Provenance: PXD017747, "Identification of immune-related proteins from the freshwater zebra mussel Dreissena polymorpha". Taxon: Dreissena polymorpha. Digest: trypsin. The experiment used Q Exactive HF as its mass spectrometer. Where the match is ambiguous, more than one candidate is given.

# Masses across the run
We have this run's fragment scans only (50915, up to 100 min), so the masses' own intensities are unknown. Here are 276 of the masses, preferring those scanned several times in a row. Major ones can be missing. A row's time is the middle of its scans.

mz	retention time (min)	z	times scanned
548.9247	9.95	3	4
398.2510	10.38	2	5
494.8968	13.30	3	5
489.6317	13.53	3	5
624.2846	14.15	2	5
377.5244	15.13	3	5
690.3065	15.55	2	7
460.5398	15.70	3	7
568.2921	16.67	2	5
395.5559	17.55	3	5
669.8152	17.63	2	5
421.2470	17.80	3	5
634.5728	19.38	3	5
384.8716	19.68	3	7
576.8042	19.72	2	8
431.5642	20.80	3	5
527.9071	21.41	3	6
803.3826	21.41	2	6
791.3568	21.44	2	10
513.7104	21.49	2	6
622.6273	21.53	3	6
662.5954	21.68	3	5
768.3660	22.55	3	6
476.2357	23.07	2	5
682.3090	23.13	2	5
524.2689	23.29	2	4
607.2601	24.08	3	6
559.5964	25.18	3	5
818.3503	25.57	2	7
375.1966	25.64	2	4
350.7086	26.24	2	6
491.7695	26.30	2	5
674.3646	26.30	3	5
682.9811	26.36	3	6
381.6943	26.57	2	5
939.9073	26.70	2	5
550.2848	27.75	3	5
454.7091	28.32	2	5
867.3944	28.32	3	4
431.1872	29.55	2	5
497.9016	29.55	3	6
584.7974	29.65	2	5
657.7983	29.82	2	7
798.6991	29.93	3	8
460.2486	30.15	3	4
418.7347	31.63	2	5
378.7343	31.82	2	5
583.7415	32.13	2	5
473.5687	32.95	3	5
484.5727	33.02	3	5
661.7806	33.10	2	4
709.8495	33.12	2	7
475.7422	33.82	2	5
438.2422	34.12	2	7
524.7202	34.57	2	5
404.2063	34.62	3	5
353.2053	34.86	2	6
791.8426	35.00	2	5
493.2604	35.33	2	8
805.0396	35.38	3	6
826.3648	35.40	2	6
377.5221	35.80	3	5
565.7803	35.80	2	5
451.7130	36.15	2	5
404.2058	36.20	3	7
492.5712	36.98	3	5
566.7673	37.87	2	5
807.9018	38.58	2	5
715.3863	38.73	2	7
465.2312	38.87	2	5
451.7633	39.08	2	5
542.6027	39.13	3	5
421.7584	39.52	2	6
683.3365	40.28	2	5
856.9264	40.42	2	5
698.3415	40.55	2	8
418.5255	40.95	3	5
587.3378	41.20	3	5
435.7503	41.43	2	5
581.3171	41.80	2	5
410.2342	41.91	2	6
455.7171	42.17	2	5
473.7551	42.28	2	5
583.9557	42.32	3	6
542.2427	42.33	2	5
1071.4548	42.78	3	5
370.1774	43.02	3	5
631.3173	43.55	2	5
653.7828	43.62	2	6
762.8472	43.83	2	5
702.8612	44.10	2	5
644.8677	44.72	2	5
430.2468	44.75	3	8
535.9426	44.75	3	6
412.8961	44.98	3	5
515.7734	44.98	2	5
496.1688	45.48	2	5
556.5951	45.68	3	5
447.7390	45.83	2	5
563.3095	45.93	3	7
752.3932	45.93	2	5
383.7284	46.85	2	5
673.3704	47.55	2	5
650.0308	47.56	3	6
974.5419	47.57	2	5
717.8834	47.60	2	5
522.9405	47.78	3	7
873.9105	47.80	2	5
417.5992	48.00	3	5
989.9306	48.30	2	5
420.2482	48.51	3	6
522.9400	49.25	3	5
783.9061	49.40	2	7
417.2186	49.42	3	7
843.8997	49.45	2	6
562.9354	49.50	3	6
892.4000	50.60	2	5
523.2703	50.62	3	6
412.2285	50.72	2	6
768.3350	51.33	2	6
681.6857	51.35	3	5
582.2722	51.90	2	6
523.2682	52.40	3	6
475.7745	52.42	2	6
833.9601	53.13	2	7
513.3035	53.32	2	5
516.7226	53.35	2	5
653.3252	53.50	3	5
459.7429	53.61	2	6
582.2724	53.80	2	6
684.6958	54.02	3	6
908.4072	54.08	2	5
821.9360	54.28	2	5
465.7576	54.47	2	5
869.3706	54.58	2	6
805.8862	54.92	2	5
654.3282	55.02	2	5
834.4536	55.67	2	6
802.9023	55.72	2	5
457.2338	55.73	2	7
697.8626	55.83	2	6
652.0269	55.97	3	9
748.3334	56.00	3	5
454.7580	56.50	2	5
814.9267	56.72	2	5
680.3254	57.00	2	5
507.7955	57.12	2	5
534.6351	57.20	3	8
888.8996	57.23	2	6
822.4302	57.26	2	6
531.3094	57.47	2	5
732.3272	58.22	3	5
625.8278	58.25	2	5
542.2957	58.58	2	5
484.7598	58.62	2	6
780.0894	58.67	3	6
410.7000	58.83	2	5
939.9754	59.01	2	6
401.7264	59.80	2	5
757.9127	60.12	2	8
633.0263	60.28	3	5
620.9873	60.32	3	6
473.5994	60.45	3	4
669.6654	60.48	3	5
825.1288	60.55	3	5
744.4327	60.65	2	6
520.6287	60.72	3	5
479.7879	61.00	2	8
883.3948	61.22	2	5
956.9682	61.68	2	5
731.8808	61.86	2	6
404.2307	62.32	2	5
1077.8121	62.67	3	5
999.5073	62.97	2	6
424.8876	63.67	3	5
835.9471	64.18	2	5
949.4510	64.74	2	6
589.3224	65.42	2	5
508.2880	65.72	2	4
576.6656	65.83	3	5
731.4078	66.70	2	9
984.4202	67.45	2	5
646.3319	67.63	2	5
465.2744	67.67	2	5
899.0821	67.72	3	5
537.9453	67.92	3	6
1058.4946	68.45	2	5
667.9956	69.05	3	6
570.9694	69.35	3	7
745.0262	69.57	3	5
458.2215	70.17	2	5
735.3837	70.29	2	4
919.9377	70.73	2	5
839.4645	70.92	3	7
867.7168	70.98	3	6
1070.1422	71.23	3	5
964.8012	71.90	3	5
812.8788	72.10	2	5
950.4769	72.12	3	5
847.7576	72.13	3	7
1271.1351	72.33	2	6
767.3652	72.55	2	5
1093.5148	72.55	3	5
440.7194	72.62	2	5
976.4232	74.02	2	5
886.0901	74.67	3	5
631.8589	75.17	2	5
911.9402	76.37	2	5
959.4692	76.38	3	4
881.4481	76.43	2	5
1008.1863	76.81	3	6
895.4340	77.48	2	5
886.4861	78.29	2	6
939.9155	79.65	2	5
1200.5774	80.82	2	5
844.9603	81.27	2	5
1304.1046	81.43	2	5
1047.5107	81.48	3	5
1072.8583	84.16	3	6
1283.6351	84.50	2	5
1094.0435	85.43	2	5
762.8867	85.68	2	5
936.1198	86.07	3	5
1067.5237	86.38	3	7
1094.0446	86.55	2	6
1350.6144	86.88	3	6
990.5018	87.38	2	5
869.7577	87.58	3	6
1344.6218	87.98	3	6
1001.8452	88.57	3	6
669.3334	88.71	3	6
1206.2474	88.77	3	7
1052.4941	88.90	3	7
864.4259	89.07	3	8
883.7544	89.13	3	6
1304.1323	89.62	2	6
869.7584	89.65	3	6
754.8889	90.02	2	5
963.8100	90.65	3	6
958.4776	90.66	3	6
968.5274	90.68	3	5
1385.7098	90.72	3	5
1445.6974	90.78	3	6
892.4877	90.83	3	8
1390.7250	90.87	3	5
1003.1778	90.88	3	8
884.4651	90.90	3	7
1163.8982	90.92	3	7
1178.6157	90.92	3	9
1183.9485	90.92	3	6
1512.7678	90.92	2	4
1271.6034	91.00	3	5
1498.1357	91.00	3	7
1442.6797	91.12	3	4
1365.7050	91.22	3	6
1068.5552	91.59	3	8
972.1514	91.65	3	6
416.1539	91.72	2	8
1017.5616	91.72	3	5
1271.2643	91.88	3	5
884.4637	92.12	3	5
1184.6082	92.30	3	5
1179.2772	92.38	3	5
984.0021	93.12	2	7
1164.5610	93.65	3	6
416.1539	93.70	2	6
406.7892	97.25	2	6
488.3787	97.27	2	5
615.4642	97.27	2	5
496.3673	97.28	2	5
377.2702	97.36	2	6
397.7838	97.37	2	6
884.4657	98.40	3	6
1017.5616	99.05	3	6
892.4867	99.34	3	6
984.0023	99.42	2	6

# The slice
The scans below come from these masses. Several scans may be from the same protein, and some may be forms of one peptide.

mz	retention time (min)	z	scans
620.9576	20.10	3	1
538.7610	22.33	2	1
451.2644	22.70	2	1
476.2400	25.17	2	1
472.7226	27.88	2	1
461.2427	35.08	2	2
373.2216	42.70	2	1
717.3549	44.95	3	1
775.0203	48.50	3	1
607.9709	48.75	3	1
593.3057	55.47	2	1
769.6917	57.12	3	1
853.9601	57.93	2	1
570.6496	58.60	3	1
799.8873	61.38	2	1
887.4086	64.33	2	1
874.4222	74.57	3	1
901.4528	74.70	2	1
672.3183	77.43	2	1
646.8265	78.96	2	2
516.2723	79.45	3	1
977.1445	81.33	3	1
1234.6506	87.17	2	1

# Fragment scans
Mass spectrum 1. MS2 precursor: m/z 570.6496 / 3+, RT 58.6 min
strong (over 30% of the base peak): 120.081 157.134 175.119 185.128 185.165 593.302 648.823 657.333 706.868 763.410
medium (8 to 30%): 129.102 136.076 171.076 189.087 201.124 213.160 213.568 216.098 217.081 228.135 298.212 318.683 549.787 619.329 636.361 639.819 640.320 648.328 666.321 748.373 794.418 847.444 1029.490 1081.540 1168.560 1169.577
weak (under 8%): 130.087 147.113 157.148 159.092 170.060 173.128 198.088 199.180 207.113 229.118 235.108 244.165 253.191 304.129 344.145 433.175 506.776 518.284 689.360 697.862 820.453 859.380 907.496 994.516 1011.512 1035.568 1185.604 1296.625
Fragment assignments:
m/z 175.119: y1
m/z 636.361: y5
m/z 318.683: y5++
m/z 549.787: y9++
m/z 1185.604: y10
m/z 593.302: y10++
m/z 657.333: y11++
m/z 706.868: y12++
m/z 763.410: y13++
m/z 185.128: b2
m/z 298.212: b3
m/z 518.284: y4-NH3
m/z 619.329: y5-NH3
m/z 748.373: y6-NH3
m/z 847.444: y7-NH3
m/z 994.516: y8-NH3
m/z 1081.540: y9-NH3
m/z 1296.625: y11-NH3
m/z 648.328: y11-H2O++
m/z 648.823: y11-NH3++
m/z 697.862: y12-H2O++
m/z 157.134: a2
m/z 185.165: internal-IV-CO
m/z 198.088: internal-QS-H2O
m/z 201.124: internal-VE-CO
m/z 207.113: internal-SF-CO
m/z 213.160: internal-IV
m/z 216.098: internal-QS
m/z 228.135: internal-VQ
m/z 229.118: internal-VE
m/z 235.108: internal-SF
m/z 120.081: immonium F
Ranked matches:
#1 AIIVQSSFVETGFRR: confident, 99%

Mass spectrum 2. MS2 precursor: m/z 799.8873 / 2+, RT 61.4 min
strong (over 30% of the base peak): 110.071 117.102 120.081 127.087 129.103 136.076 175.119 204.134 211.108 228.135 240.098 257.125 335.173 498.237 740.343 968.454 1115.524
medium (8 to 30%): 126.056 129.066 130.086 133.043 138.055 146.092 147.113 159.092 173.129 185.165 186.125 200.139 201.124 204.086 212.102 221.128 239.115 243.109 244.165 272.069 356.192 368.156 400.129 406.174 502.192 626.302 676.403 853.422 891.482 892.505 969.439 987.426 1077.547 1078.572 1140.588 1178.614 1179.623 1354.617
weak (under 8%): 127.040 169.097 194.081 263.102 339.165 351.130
Fragment assignments:
m/z 147.113: y1
m/z 204.134: y2
m/z 335.173: y3
m/z 498.237: y4
m/z 626.302: y5
m/z 740.343: y6
m/z 853.422: y7
m/z 968.454: y8
m/z 1115.524: y9
m/z 228.135: b2
m/z 356.192: b3
m/z 129.103: y1-H2O
m/z 130.086: y1-NH3
m/z 186.125: y2-H2O
m/z 1354.617: y11-NH3
m/z 211.108: b2-NH3
m/z 339.165: b3-NH3
m/z 200.139: a2
m/z 243.109: internal-NQ
m/z 257.125: internal-QQ
m/z 263.102: internal-FD
m/z 406.174: internal-NQY
m/z 120.081: immonium F
m/z 136.076: immonium Y
Ranked matches:
#1 VQQQFDINQYMGK: confident, 99%

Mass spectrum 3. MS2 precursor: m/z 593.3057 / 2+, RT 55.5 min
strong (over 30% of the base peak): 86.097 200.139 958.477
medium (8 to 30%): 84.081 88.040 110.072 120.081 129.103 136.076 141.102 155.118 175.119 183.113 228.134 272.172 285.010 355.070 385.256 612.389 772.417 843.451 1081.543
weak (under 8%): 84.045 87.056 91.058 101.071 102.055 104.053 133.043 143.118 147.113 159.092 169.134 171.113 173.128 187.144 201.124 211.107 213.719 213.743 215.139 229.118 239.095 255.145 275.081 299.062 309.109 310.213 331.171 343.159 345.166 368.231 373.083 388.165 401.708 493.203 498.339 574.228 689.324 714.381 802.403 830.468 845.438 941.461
Fragment assignments:
m/z 175.119: y1
m/z 272.172: y2
m/z 385.256: y3
m/z 498.339: y4
m/z 612.389: y5
m/z 772.417: y6
m/z 843.451: y7
m/z 958.477: y8
m/z 228.134: b2
m/z 343.159: b3
m/z 574.228: b5
m/z 255.145: y2-NH3
m/z 368.231: y3-NH3
m/z 211.107: b2-NH3
m/z 87.056: a1
m/z 200.139: a2
m/z 201.124: internal-ID-CO
m/z 229.118: internal-ID
m/z 275.081: internal-C[Carbamidomethyl]N
m/z 388.165: internal-C[Carbamidomethyl]NI
m/z 86.097: immonium L/I
m/z 88.040: immonium D
m/z 133.043: immonium C(cam)
Ranked matches:
#1 NIDAC[Carbamidomethyl]NILPR: confident, 99%

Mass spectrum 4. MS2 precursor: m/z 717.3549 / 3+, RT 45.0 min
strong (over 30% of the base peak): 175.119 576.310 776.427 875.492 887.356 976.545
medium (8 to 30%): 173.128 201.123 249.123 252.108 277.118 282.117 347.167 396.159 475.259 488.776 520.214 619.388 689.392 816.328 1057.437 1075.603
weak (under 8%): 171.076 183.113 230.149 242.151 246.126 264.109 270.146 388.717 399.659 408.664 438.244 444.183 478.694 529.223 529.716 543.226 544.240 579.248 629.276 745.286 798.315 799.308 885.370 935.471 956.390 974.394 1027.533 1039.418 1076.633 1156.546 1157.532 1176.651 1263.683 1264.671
Fragment assignments:
m/z 175.119: y1
m/z 347.167: y3
m/z 475.259: y4
m/z 576.310: y5
m/z 689.392: y6
m/z 776.427: y7
m/z 388.717: y7++
m/z 875.492: y8
m/z 438.244: y8++
m/z 976.545: y9
m/z 488.776: y9++
m/z 1075.603: y10
m/z 1176.651: y11
m/z 1263.683: y12
m/z 282.117: b3
m/z 396.159: b4
m/z 543.226: b5
m/z 745.286: b7
m/z 816.328: b8
m/z 408.664: b8++
m/z 887.356: b9
m/z 444.183: b9++
m/z 974.394: b10
m/z 264.109: b3-H2O
m/z 798.315: b8-H2O
m/z 799.308: b8-NH3
m/z 399.659: b8-H2O++
m/z 956.390: b10-H2O
m/z 478.694: b10-H2O++
m/z 1057.437: b11-H2O
m/z 529.223: b11-H2O++
m/z 529.716: b11-NH3++
m/z 579.248: b12-NH3++
m/z 629.276: b13-H2O++
m/z 173.128: internal-TV-CO
m/z 183.113: internal-TV-H2O
m/z 201.123: internal-TV
m/z 230.149: internal-TK
m/z 252.108: internal-HN
Ranked matches:
#1 SGHNFDSAASTVTVSLTKGDR: confident, 99%

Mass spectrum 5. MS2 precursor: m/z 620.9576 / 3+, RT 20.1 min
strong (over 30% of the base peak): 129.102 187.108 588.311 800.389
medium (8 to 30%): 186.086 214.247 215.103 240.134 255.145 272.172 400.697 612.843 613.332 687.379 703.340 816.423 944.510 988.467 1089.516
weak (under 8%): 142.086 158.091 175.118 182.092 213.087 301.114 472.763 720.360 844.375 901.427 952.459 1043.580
Fragment assignments:
m/z 175.118: y1
m/z 272.172: y2
m/z 588.311: y5
m/z 703.340: y6
m/z 800.389: y7
m/z 400.697: y7++
m/z 901.427: y8
m/z 988.467: y9
m/z 1089.516: y10
m/z 215.103: b2
m/z 158.091: y1-NH3
m/z 255.145: y2-NH3
m/z 187.108: a2
m/z 186.086: internal-NA
m/z 213.087: internal-PD
m/z 301.114: internal-NAD
Ranked matches:
#1 DVNADEKTSTPDSTQPR: confident, 99%

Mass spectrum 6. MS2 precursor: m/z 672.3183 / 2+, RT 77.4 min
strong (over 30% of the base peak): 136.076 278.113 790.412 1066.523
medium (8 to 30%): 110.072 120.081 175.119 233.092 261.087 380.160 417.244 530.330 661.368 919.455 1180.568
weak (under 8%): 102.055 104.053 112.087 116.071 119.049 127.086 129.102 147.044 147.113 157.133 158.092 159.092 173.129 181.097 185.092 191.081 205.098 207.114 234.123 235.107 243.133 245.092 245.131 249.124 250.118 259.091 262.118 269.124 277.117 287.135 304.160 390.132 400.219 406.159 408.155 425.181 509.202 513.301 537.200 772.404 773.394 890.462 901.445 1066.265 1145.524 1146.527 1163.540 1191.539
Fragment assignments: none made
Ranked matches: no confident match

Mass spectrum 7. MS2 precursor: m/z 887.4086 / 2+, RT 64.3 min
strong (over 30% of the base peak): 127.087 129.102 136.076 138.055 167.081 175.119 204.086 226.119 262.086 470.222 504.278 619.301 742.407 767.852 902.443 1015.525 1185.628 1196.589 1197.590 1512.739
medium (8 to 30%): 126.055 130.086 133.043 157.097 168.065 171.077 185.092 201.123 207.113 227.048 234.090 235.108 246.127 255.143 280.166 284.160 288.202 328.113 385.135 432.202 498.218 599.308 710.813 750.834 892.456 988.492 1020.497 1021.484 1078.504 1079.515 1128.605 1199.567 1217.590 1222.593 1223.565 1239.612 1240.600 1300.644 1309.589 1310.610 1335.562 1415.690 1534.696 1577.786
Fragment assignments:
m/z 175.119: y1
m/z 288.202: y2
m/z 742.407: y6
m/z 902.443: y7
m/z 1015.525: y8
m/z 1128.605: y9
m/z 1185.628: y10
m/z 1300.644: y11
m/z 1415.690: y12
m/z 1512.739: y13
m/z 262.086: b2
m/z 234.090: a2
m/z 328.113: internal-PDD
m/z 385.135: internal-PDDG
m/z 498.218: internal-PDDGI
m/z 133.043: immonium C(cam)
Ranked matches:
#1 TC[Carbamidomethyl]PDDGIIC[Carbamidomethyl]PVEEIR: confident, 99%

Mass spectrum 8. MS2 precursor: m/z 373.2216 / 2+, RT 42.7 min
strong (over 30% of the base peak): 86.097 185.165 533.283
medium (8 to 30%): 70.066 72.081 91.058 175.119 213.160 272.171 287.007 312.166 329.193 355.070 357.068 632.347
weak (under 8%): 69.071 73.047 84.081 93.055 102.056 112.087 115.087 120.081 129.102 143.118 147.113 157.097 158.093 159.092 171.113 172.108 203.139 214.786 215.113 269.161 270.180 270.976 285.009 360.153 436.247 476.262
Fragment assignments:
m/z 175.119: y1
m/z 329.193: y3
m/z 476.262: y4
m/z 533.283: y5
m/z 632.347: y6
m/z 213.160: b2
m/z 270.180: b3
m/z 158.093: y1-NH3
m/z 215.113: y2-NH3
m/z 312.166: y3-NH3
m/z 185.165: a2
m/z 129.102: internal-VG-CO
m/z 157.097: internal-VG
m/z 70.066: immonium P
m/z 72.081: immonium V
m/z 86.097: immonium L/I
m/z 112.087: immonium R-NH3
m/z 120.081: immonium F
Ranked matches:
#1 IVGFPGR: confident, 98%

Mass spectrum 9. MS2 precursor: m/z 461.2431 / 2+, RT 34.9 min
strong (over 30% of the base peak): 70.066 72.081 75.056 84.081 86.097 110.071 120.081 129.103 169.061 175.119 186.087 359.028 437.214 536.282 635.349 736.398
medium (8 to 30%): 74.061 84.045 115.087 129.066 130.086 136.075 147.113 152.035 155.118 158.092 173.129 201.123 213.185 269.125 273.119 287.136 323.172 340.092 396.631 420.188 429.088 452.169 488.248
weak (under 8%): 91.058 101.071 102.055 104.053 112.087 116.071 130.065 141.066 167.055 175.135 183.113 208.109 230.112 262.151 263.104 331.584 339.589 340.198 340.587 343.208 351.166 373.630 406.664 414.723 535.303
Fragment assignments:
m/z 175.119: y1
m/z 437.214: y3
m/z 536.282: y4
m/z 635.349: y5
m/z 736.398: y6
m/z 186.087: b2
m/z 287.136: b3
m/z 273.119: y2-NH3
m/z 420.188: y3-NH3
m/z 169.061: b2-NH3
m/z 269.125: b3-H2O
m/z 158.092: a2
m/z 72.081: immonium V
m/z 74.061: immonium T
m/z 84.045: immonium Q-NH3
m/z 101.071: immonium Q
m/z 112.087: immonium R-NH3
m/z 120.081: immonium F
Ranked matches:
#1 GQTVVFDR: confident, 99%

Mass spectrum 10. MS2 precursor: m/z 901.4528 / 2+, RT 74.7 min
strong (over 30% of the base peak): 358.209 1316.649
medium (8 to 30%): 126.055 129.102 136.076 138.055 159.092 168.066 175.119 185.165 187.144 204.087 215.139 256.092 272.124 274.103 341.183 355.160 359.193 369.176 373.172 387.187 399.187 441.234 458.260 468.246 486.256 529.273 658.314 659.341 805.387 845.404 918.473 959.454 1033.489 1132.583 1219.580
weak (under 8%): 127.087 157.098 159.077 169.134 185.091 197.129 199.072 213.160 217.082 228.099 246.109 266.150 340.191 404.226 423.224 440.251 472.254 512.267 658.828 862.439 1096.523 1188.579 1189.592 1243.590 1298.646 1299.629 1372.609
Fragment assignments:
m/z 358.209: y4
m/z 472.254: y5
m/z 529.273: y6
m/z 658.314: y7
m/z 805.387: y8
m/z 918.473: y9
m/z 1033.489: y10
m/z 1316.649: y13
m/z 658.828: y13++
m/z 157.098: b2
m/z 272.124: b3
m/z 373.172: b4
m/z 486.256: b5
m/z 341.183: y4-NH3
m/z 1298.646: y13-H2O
m/z 1299.629: y13-NH3
m/z 355.160: b4-H2O
m/z 468.246: b5-H2O
m/z 129.102: a2
m/z 458.260: a5
m/z 185.091: internal-PS
m/z 187.144: internal-TL-CO
m/z 197.129: internal-TL-H2O
m/z 199.072: internal-DT-H2O
m/z 215.139: internal-TL
m/z 217.082: internal-DT
m/z 256.092: internal-GDT-H2O
m/z 274.103: internal-GDT
m/z 387.187: internal-GDTL
m/z 399.187: internal-PSVD
m/z 659.341: internal-PSVDLF
Ranked matches:
#1 VGDTLPSVDLFEGNPGGK: confident, 99%

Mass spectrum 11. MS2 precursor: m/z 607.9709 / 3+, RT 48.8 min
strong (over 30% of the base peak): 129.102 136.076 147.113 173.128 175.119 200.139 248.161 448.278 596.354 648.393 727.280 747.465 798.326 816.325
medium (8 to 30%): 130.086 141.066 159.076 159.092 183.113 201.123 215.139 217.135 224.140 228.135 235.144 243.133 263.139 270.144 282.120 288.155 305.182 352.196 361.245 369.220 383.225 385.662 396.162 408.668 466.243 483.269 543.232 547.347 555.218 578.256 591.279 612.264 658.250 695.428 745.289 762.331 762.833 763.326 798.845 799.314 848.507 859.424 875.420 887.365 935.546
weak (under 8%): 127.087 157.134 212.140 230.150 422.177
Compared with scan 4, the neutral mass is about 328.15 Da lighter. The peaks in common include scan 4's b3, b4, b5, b7, b8, b8++ and b9. Shifted by that mass: that scan's y5 to 248.161 (y2 here), y6 to 361.245 (y3 here), y7 to 448.278 (y4 here), y8 to 547.347 (y5 here), y9 to 648.393 (y6 here).
Fragment assignments:
m/z 147.113: y1
m/z 248.161: y2
m/z 361.245: y3
m/z 448.278: y4
m/z 547.347: y5
m/z 648.393: y6
m/z 747.465: y7
m/z 848.507: y8
m/z 935.546: y9
m/z 282.120: b3
m/z 396.162: b4
m/z 543.232: b5
m/z 745.289: b7
m/z 816.325: b8
m/z 408.668: b8++
m/z 887.365: b9
m/z 129.102: y1-H2O
m/z 130.086: y1-NH3
m/z 230.150: y2-H2O
m/z 859.424: y17-NH3++
m/z 727.280: b7-H2O
m/z 141.066: internal-SA-H2O
m/z 159.076: internal-SA
m/z 173.128: internal-TV-CO
m/z 183.113: internal-TV-H2O
m/z 201.123: internal-TV
m/z 215.139: internal-LT
m/z 270.144: internal-STV-H2O
m/z 288.155: internal-STV
Ranked matches:
#1 SGHNFDSAASTVTVSLTK: confident, 99%

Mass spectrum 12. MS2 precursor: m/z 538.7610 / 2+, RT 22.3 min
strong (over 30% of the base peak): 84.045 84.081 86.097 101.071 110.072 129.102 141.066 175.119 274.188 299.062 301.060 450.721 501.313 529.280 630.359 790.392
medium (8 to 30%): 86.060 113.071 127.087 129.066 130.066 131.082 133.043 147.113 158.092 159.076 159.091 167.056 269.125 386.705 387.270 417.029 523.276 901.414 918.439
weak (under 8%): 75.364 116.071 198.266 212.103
Fragment assignments:
m/z 175.119: y1
m/z 274.188: y2
m/z 387.270: y3
m/z 501.313: y4
m/z 630.359: y5
m/z 790.392: y6
m/z 918.439: y7
m/z 159.076: b2
m/z 158.092: y1-NH3
m/z 901.414: y7-NH3
m/z 450.721: y7-H2O++
m/z 141.066: b2-H2O
m/z 269.125: b3-H2O
m/z 131.082: a2
m/z 84.045: immonium E-H2O
m/z 86.097: immonium L/I
m/z 101.071: immonium Q
m/z 133.043: immonium C(cam)
Ranked matches:
#1 GTQC[Carbamidomethyl]ENIVR: confident, 99%

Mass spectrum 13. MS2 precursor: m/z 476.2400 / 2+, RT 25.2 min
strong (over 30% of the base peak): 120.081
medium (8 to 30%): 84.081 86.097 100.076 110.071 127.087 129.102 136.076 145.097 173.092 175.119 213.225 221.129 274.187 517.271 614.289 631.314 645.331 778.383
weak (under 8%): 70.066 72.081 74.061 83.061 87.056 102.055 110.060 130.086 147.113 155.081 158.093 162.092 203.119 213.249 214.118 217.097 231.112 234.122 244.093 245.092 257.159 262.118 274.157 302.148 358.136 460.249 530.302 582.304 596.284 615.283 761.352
Fragment assignments:
m/z 175.119: y1
m/z 274.187: y2
m/z 460.249: y4
m/z 517.271: y5
m/z 631.314: y6
m/z 778.383: y7
m/z 173.092: b2
m/z 158.093: y1-NH3
m/z 257.159: y2-NH3
m/z 614.289: y6-NH3
m/z 761.352: y7-NH3
m/z 155.081: b2-H2O
m/z 302.148: b3-H2O
m/z 145.097: a2
m/z 234.122: internal-FN-CO
m/z 244.093: internal-GGE
m/z 262.118: internal-FN
m/z 358.136: internal-NGGE
m/z 72.081: immonium V
m/z 74.061: immonium T
m/z 87.056: immonium N
m/z 102.055: immonium E
m/z 120.081: immonium F
Ranked matches:
#1 ATFNGGEVR as its M+1 isotope: confident, 99%

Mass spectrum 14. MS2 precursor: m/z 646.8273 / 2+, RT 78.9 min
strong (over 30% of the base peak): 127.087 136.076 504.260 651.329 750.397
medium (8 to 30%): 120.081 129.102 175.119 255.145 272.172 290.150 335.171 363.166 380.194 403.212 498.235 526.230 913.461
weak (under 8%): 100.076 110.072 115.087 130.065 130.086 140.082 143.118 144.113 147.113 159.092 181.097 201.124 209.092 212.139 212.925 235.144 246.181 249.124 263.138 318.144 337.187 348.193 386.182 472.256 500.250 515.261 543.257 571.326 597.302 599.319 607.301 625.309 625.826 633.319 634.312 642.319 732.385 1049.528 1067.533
Fragment assignments: none made
Ranked matches: unassigned

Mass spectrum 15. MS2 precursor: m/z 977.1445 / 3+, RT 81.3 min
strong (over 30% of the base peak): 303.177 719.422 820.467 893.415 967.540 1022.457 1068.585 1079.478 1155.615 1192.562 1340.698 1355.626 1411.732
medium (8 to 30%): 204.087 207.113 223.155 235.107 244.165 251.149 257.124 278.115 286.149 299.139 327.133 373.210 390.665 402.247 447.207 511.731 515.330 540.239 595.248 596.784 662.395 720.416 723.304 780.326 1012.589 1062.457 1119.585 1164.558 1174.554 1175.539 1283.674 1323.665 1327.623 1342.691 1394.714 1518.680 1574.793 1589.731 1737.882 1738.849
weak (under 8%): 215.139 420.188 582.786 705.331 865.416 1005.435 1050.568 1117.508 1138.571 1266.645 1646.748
Fragment assignments:
m/z 303.177: y2
m/z 402.247: y3
m/z 515.330: y4
m/z 662.395: y5
m/z 719.422: y6
m/z 820.467: y7
m/z 967.540: y8
m/z 1068.585: y9
m/z 1155.615: y10
m/z 1283.674: y11
m/z 1340.698: y12
m/z 1411.732: y13
m/z 1574.793: y14
m/z 1737.882: y15
m/z 251.149: b2
m/z 595.248: b5
m/z 723.304: b6
m/z 780.326: b7
m/z 390.665: b7++
m/z 893.415: b8
m/z 447.207: b8++
m/z 1022.457: b9
m/z 511.731: b9++
m/z 1079.478: b10
m/z 540.239: b10++
m/z 1192.562: b11
m/z 596.784: b11++
m/z 1355.626: b12
m/z 1518.680: b13
m/z 1589.731: b14
m/z 1646.748: b15
m/z 286.149: y2-NH3
m/z 1050.568: y9-H2O
m/z 1266.645: y11-NH3
m/z 1323.665: y12-NH3
m/z 1394.714: y13-NH3
m/z 1005.435: b9-NH3
m/z 1062.457: b10-NH3
m/z 1174.554: b11-H2O
m/z 1175.539: b11-NH3
m/z 223.155: a2
m/z 865.416: a8
m/z 1164.558: a11
m/z 1327.623: a12
m/z 207.113: internal-YA-CO
m/z 235.107: internal-YA
m/z 257.124: internal-AGQ
m/z 299.139: internal-YY-CO
m/z 327.133: internal-YY
m/z 420.188: internal-YAGQ
Ranked matches:
#1 HIDNDQGLEGIYYAGQSTFTGFLVQR: confident, 99%

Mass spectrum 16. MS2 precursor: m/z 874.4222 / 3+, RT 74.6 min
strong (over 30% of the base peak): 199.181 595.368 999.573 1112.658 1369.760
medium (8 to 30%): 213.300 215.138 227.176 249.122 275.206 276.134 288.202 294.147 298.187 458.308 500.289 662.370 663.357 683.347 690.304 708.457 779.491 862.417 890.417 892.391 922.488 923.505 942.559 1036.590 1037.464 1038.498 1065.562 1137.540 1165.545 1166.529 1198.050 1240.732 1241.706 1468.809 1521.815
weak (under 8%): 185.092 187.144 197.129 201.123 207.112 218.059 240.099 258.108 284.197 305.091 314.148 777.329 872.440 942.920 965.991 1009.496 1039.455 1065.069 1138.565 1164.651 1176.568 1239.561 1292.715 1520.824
Fragment assignments:
m/z 288.202: y2
m/z 458.308: y4
m/z 595.368: y5
m/z 298.187: y5++
m/z 708.457: y6
m/z 779.491: y7
m/z 942.559: y8
m/z 999.573: y9
m/z 500.289: y9++
m/z 1112.658: y10
m/z 1240.732: y11
m/z 1369.760: y12
m/z 1468.809: y13
m/z 922.488: y16++
m/z 965.991: y17++
m/z 1198.050: y21++
m/z 227.176: b2
m/z 284.197: b3
m/z 199.181: a2
m/z 218.059: internal-GC[Carbamidomethyl]
m/z 240.099: internal-EQ-H2O
m/z 258.108: internal-EQ
m/z 305.091: internal-GC[Carbamidomethyl]S
Ranked matches:
#1 ILGC[Carbamidomethyl]SC[Carbamidomethyl]STC[Carbamidomethyl]NVEQIGYAIHGIIR: confident, 99%

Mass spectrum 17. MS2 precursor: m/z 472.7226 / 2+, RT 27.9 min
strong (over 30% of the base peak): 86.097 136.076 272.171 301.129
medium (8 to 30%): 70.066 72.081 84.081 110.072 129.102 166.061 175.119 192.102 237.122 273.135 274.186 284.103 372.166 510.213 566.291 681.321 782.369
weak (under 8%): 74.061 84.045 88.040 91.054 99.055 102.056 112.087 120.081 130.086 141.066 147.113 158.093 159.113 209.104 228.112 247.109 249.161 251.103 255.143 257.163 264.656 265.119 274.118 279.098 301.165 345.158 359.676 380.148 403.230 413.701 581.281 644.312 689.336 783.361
Fragment assignments:
m/z 175.119: y1
m/z 272.171: y2
m/z 644.312: y5
m/z 301.129: b2
m/z 372.166: b3
m/z 158.093: y1-NH3
m/z 255.143: y2-NH3
m/z 273.135: a2
m/z 209.104: internal-HA
m/z 70.066: immonium P
m/z 88.040: immonium D
m/z 110.072: immonium H
m/z 112.087: immonium R-NH3
m/z 136.076: immonium Y
Ranked matches:
#1 YHAWDPR: leaning, 75%

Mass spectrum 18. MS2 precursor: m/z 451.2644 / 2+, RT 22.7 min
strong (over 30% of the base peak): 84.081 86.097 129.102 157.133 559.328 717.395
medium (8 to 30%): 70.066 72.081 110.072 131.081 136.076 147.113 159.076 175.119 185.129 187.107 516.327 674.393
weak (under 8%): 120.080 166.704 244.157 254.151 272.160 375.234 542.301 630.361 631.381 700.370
Fragment assignments:
m/z 175.119: y1
m/z 559.328: y5
m/z 630.361: y6
m/z 717.395: y7
m/z 185.129: b2
m/z 272.160: b3
m/z 542.301: y5-NH3
m/z 700.370: y7-NH3
m/z 254.151: b3-H2O
m/z 157.133: a2
m/z 131.081: internal-SA-CO
m/z 159.076: internal-SA
m/z 72.081: immonium V
m/z 86.097: immonium L/I
Ranked matches:
#1 ALSAGGK[Carbamyl]VR: fairly confident, 85%

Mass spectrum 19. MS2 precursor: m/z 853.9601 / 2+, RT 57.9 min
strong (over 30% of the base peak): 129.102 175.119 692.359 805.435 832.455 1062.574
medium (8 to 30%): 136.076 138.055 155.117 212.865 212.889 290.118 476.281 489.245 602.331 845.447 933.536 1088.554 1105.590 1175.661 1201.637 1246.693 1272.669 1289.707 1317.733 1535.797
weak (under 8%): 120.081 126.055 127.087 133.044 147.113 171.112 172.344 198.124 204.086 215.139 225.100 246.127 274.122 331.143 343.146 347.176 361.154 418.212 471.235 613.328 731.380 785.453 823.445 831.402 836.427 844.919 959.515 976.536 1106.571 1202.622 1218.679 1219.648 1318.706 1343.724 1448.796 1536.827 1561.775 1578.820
Fragment assignments: none made
Ranked matches: not identified

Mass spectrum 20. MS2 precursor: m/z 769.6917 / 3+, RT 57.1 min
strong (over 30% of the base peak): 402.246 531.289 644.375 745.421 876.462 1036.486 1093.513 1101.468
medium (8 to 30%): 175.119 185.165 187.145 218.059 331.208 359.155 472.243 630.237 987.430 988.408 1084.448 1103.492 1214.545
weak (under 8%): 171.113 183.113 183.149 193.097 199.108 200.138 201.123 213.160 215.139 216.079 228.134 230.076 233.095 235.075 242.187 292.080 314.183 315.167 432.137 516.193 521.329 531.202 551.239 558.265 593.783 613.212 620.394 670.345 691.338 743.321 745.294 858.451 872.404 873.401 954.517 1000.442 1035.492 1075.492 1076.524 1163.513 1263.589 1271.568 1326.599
Fragment assignments:
m/z 175.119: y1
m/z 331.208: y3
m/z 402.246: y4
m/z 531.289: y5
m/z 644.375: y6
m/z 745.421: y7
m/z 876.462: y8
m/z 1036.486: y9
m/z 1093.513: y10
m/z 242.187: b2
m/z 472.243: b4
m/z 670.345: b6
m/z 872.404: b8
m/z 987.430: b9
m/z 1101.468: b10
m/z 551.239: b10++
m/z 1214.545: b11
m/z 1271.568: b12
m/z 314.183: y3-NH3
m/z 858.451: y8-H2O
m/z 1075.492: y10-H2O
m/z 1084.448: b10-NH3
m/z 171.113: internal-IG
m/z 187.145: internal-TL-CO
m/z 199.108: internal-PT
m/z 200.138: internal-NI-CO
m/z 215.139: internal-TL
m/z 218.059: internal-GC[Carbamidomethyl]
m/z 228.134: internal-NI
m/z 230.076: internal-DN
m/z 233.095: internal-MT
m/z 292.080: internal-C[Carbamidomethyl]M
m/z 359.155: internal-KDD
m/z 432.137: internal-SDDN
m/z 516.193: internal-PTSDD
m/z 630.237: internal-PTSDDN
Ranked matches:
#1 IKDDPTSDDNIGC[Carbamidomethyl]MTLEAGVR: confident, 99%

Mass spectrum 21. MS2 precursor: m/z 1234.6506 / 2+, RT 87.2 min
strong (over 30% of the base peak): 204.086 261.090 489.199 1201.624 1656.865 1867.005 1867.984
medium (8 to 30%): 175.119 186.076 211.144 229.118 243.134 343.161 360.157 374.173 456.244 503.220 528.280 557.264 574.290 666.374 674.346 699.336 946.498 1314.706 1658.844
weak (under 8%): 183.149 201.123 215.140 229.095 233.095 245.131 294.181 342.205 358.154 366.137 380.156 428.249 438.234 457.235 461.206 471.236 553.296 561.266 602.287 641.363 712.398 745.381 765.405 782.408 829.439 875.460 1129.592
Fragment assignments: none made
Ranked matches: not identified

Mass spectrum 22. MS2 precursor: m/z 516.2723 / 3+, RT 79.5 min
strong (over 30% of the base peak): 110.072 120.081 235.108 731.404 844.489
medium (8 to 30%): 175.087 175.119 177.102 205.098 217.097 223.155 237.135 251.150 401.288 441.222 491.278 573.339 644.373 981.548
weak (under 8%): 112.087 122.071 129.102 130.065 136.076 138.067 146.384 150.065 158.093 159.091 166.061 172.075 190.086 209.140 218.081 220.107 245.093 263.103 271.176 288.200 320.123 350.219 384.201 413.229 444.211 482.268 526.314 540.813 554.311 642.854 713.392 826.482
Fragment assignments:
m/z 175.119: y1
m/z 288.200: y2
m/z 401.288: y3
m/z 573.339: y5
m/z 644.373: y6
m/z 731.404: y7
m/z 844.489: y8
m/z 981.548: y9
m/z 491.278: y9++
m/z 540.813: y10++
m/z 642.854: y12++
m/z 263.103: b2
m/z 320.123: b3
m/z 158.093: y1-NH3
m/z 271.176: y2-NH3
m/z 713.392: y7-H2O
m/z 826.482: y8-H2O
m/z 482.268: y9-H2O++
m/z 245.093: b2-H2O
m/z 235.108: a2
m/z 177.102: internal-FG-CO
m/z 205.098: internal-FG
m/z 209.140: internal-VH-CO
m/z 223.155: internal-HL-CO
m/z 237.135: internal-VH
m/z 251.150: internal-HL
m/z 350.219: internal-VHL
m/z 384.201: internal-FVH
m/z 441.222: internal-GFVH
m/z 110.072: immonium H
m/z 112.087: immonium R-NH3
m/z 120.081: immonium F
Ranked matches:
#1 DFGFVHLSAGDLLR: confident, 99%

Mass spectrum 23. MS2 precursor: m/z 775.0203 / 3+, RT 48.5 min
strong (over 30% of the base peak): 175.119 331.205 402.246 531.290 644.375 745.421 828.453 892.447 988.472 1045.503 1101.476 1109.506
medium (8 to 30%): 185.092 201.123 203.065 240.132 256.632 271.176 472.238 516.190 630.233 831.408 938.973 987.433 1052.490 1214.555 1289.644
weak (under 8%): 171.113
Compared with scan 20, the neutral mass is about 15.99 Da heavier. Recurring here: scan 20's b10, b11, y1, y3, y4, y5, y6 and y7. Moved by the same mass: that scan's y8 to 892.447, y9 to 1052.490, y10 to 1109.506.
Fragment assignments:
m/z 175.119: y1
m/z 331.205: y3
m/z 402.246: y4
m/z 531.290: y5
m/z 644.375: y6
m/z 745.421: y7
m/z 892.447: y8
m/z 1052.490: y9
m/z 1109.506: y10
m/z 472.238: b4
m/z 987.433: b9
m/z 1101.476: b10
m/z 1214.555: b11
m/z 828.453: y8-CH4SO
m/z 171.113: internal-IG
m/z 203.065: internal-SD
m/z 516.190: internal-PTSDD
m/z 630.233: internal-PTSDDN
Ranked matches:
#1 IKDDPTSDDNIGC[Carbamidomethyl]M[Oxidation]TLEAGVR: confident, 99%

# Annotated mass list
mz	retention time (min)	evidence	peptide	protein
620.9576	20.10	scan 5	DVNADEKTSTPDSTQPR	Uncharacterized protein (A0A9D4DQ24)
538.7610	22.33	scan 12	GTQC[Carbamidomethyl]ENIVR	UMP-CMP kinase (A0A9D4BMS1)
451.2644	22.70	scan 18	ALSAGGK[Carbamyl]VR	Peroxiredoxin-5 (A0A9D4KR41)
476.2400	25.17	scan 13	ATFNGGEVR as its M+1 isotope	Uncharacterized protein (A0A9D4EAY8)
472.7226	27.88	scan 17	YHAWDPR (uncertain)	glucuronosyl-galactosyl-proteoglycan 4-alpha-N-acetylglucosaminyltransferase (A0A9D4KA07), if the peptide is right
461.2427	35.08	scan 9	GQTVVFDR	C1q domain-containing protein (A0A9D4M417)
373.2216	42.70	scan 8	IVGFPGR	glucuronosyl-galactosyl-proteoglycan 4-alpha-N-acetylglucosaminyltransferase (A0A9D4KA07)
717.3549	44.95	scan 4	SGHNFDSAASTVTVSLTKGDR	C1q domain-containing protein (A0A9D4M417)
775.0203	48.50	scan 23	IKDDPTSDDNIGC[Carbamidomethyl]M[Oxidation]TLEAGVR	MD-2-related lipid-recognition domain-containing protein (A0A9D4BYM7)
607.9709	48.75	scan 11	SGHNFDSAASTVTVSLTK	C1q domain-containing protein (A0A9D4M417)
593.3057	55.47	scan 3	NIDAC[Carbamidomethyl]NILPR	MD-2-related lipid-recognition domain-containing protein (A0A9D4BYM7)
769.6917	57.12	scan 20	IKDDPTSDDNIGC[Carbamidomethyl]MTLEAGVR	MD-2-related lipid-recognition domain-containing protein (A0A9D4BYM7)
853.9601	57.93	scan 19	no label	-
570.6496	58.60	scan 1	AIIVQSSFVETGFRR	glucuronosyl-galactosyl-proteoglycan 4-alpha-N-acetylglucosaminyltransferase (A0A9D4KA07)
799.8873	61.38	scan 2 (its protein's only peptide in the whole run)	VQQQFDINQYMGK	Apolipoprotein D (A0A9D4D684) (rests on one peptide)
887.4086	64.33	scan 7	TC[Carbamidomethyl]PDDGIIC[Carbamidomethyl]PVEEIR	Carboxypeptidase regulatory-like domain-containing protein (A0A9D4MSY7)
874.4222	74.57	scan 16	ILGC[Carbamidomethyl]SC[Carbamidomethyl]STC[Carbamidomethyl]NVEQIGYAIHGIIR	Uncharacterized protein (A0A9D4EAY8)
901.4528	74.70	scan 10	VGDTLPSVDLFEGNPGGK	Peroxiredoxin-5 (A0A9D4KR41)
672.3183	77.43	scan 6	no label	-
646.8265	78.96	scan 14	no label	-
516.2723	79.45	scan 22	DFGFVHLSAGDLLR	UMP-CMP kinase (A0A9D4BMS1)
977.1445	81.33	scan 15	HIDNDQGLEGIYYAGQSTFTGFLVQR	C1q domain-containing protein (A0A9D4M417)
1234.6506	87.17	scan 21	no label	-

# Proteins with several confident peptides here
- Scans 1 and 8: 2 peptides of glucuronosyl-galactosyl-proteoglycan 4-alpha-N-acetylglucosaminyltransferase (DPMN_109027, A0A9D4KA07). These scans cover residues 298-312 and 793-799 of its 944 residues. Scan 17 may belong here too.
- Scans 3, 20 and 23: 2 peptides of MD-2-related lipid-recognition domain-containing protein (DPMN_073217, A0A9D4BYM7). These scans cover residues 95-104 and 171-191 of its 200 residues.
- Scans 4, 9, 11 and 15: 4 peptides of C1q domain-containing protein (DPMN_032099, A0A9D4M417). These scans cover residues 27-34, 97-117 and 122-147 of its 158 residues.
- Scans 10 and 18: 2 peptides of Peroxiredoxin-5 (DPMN_086553, A0A9D4KR41). These scans cover residues 36-53 and 118-126 of its 190 residues.
- Scans 12 and 22: 2 peptides of UMP-CMP kinase (DPMN_073872, A0A9D4BMS1). These scans cover residues 18-40 of its 193 residues.
- Scans 13 and 16: 2 peptides of Uncharacterized protein (DPMN_177025, A0A9D4EAY8). These scans cover residues 43-74 of its 138 residues.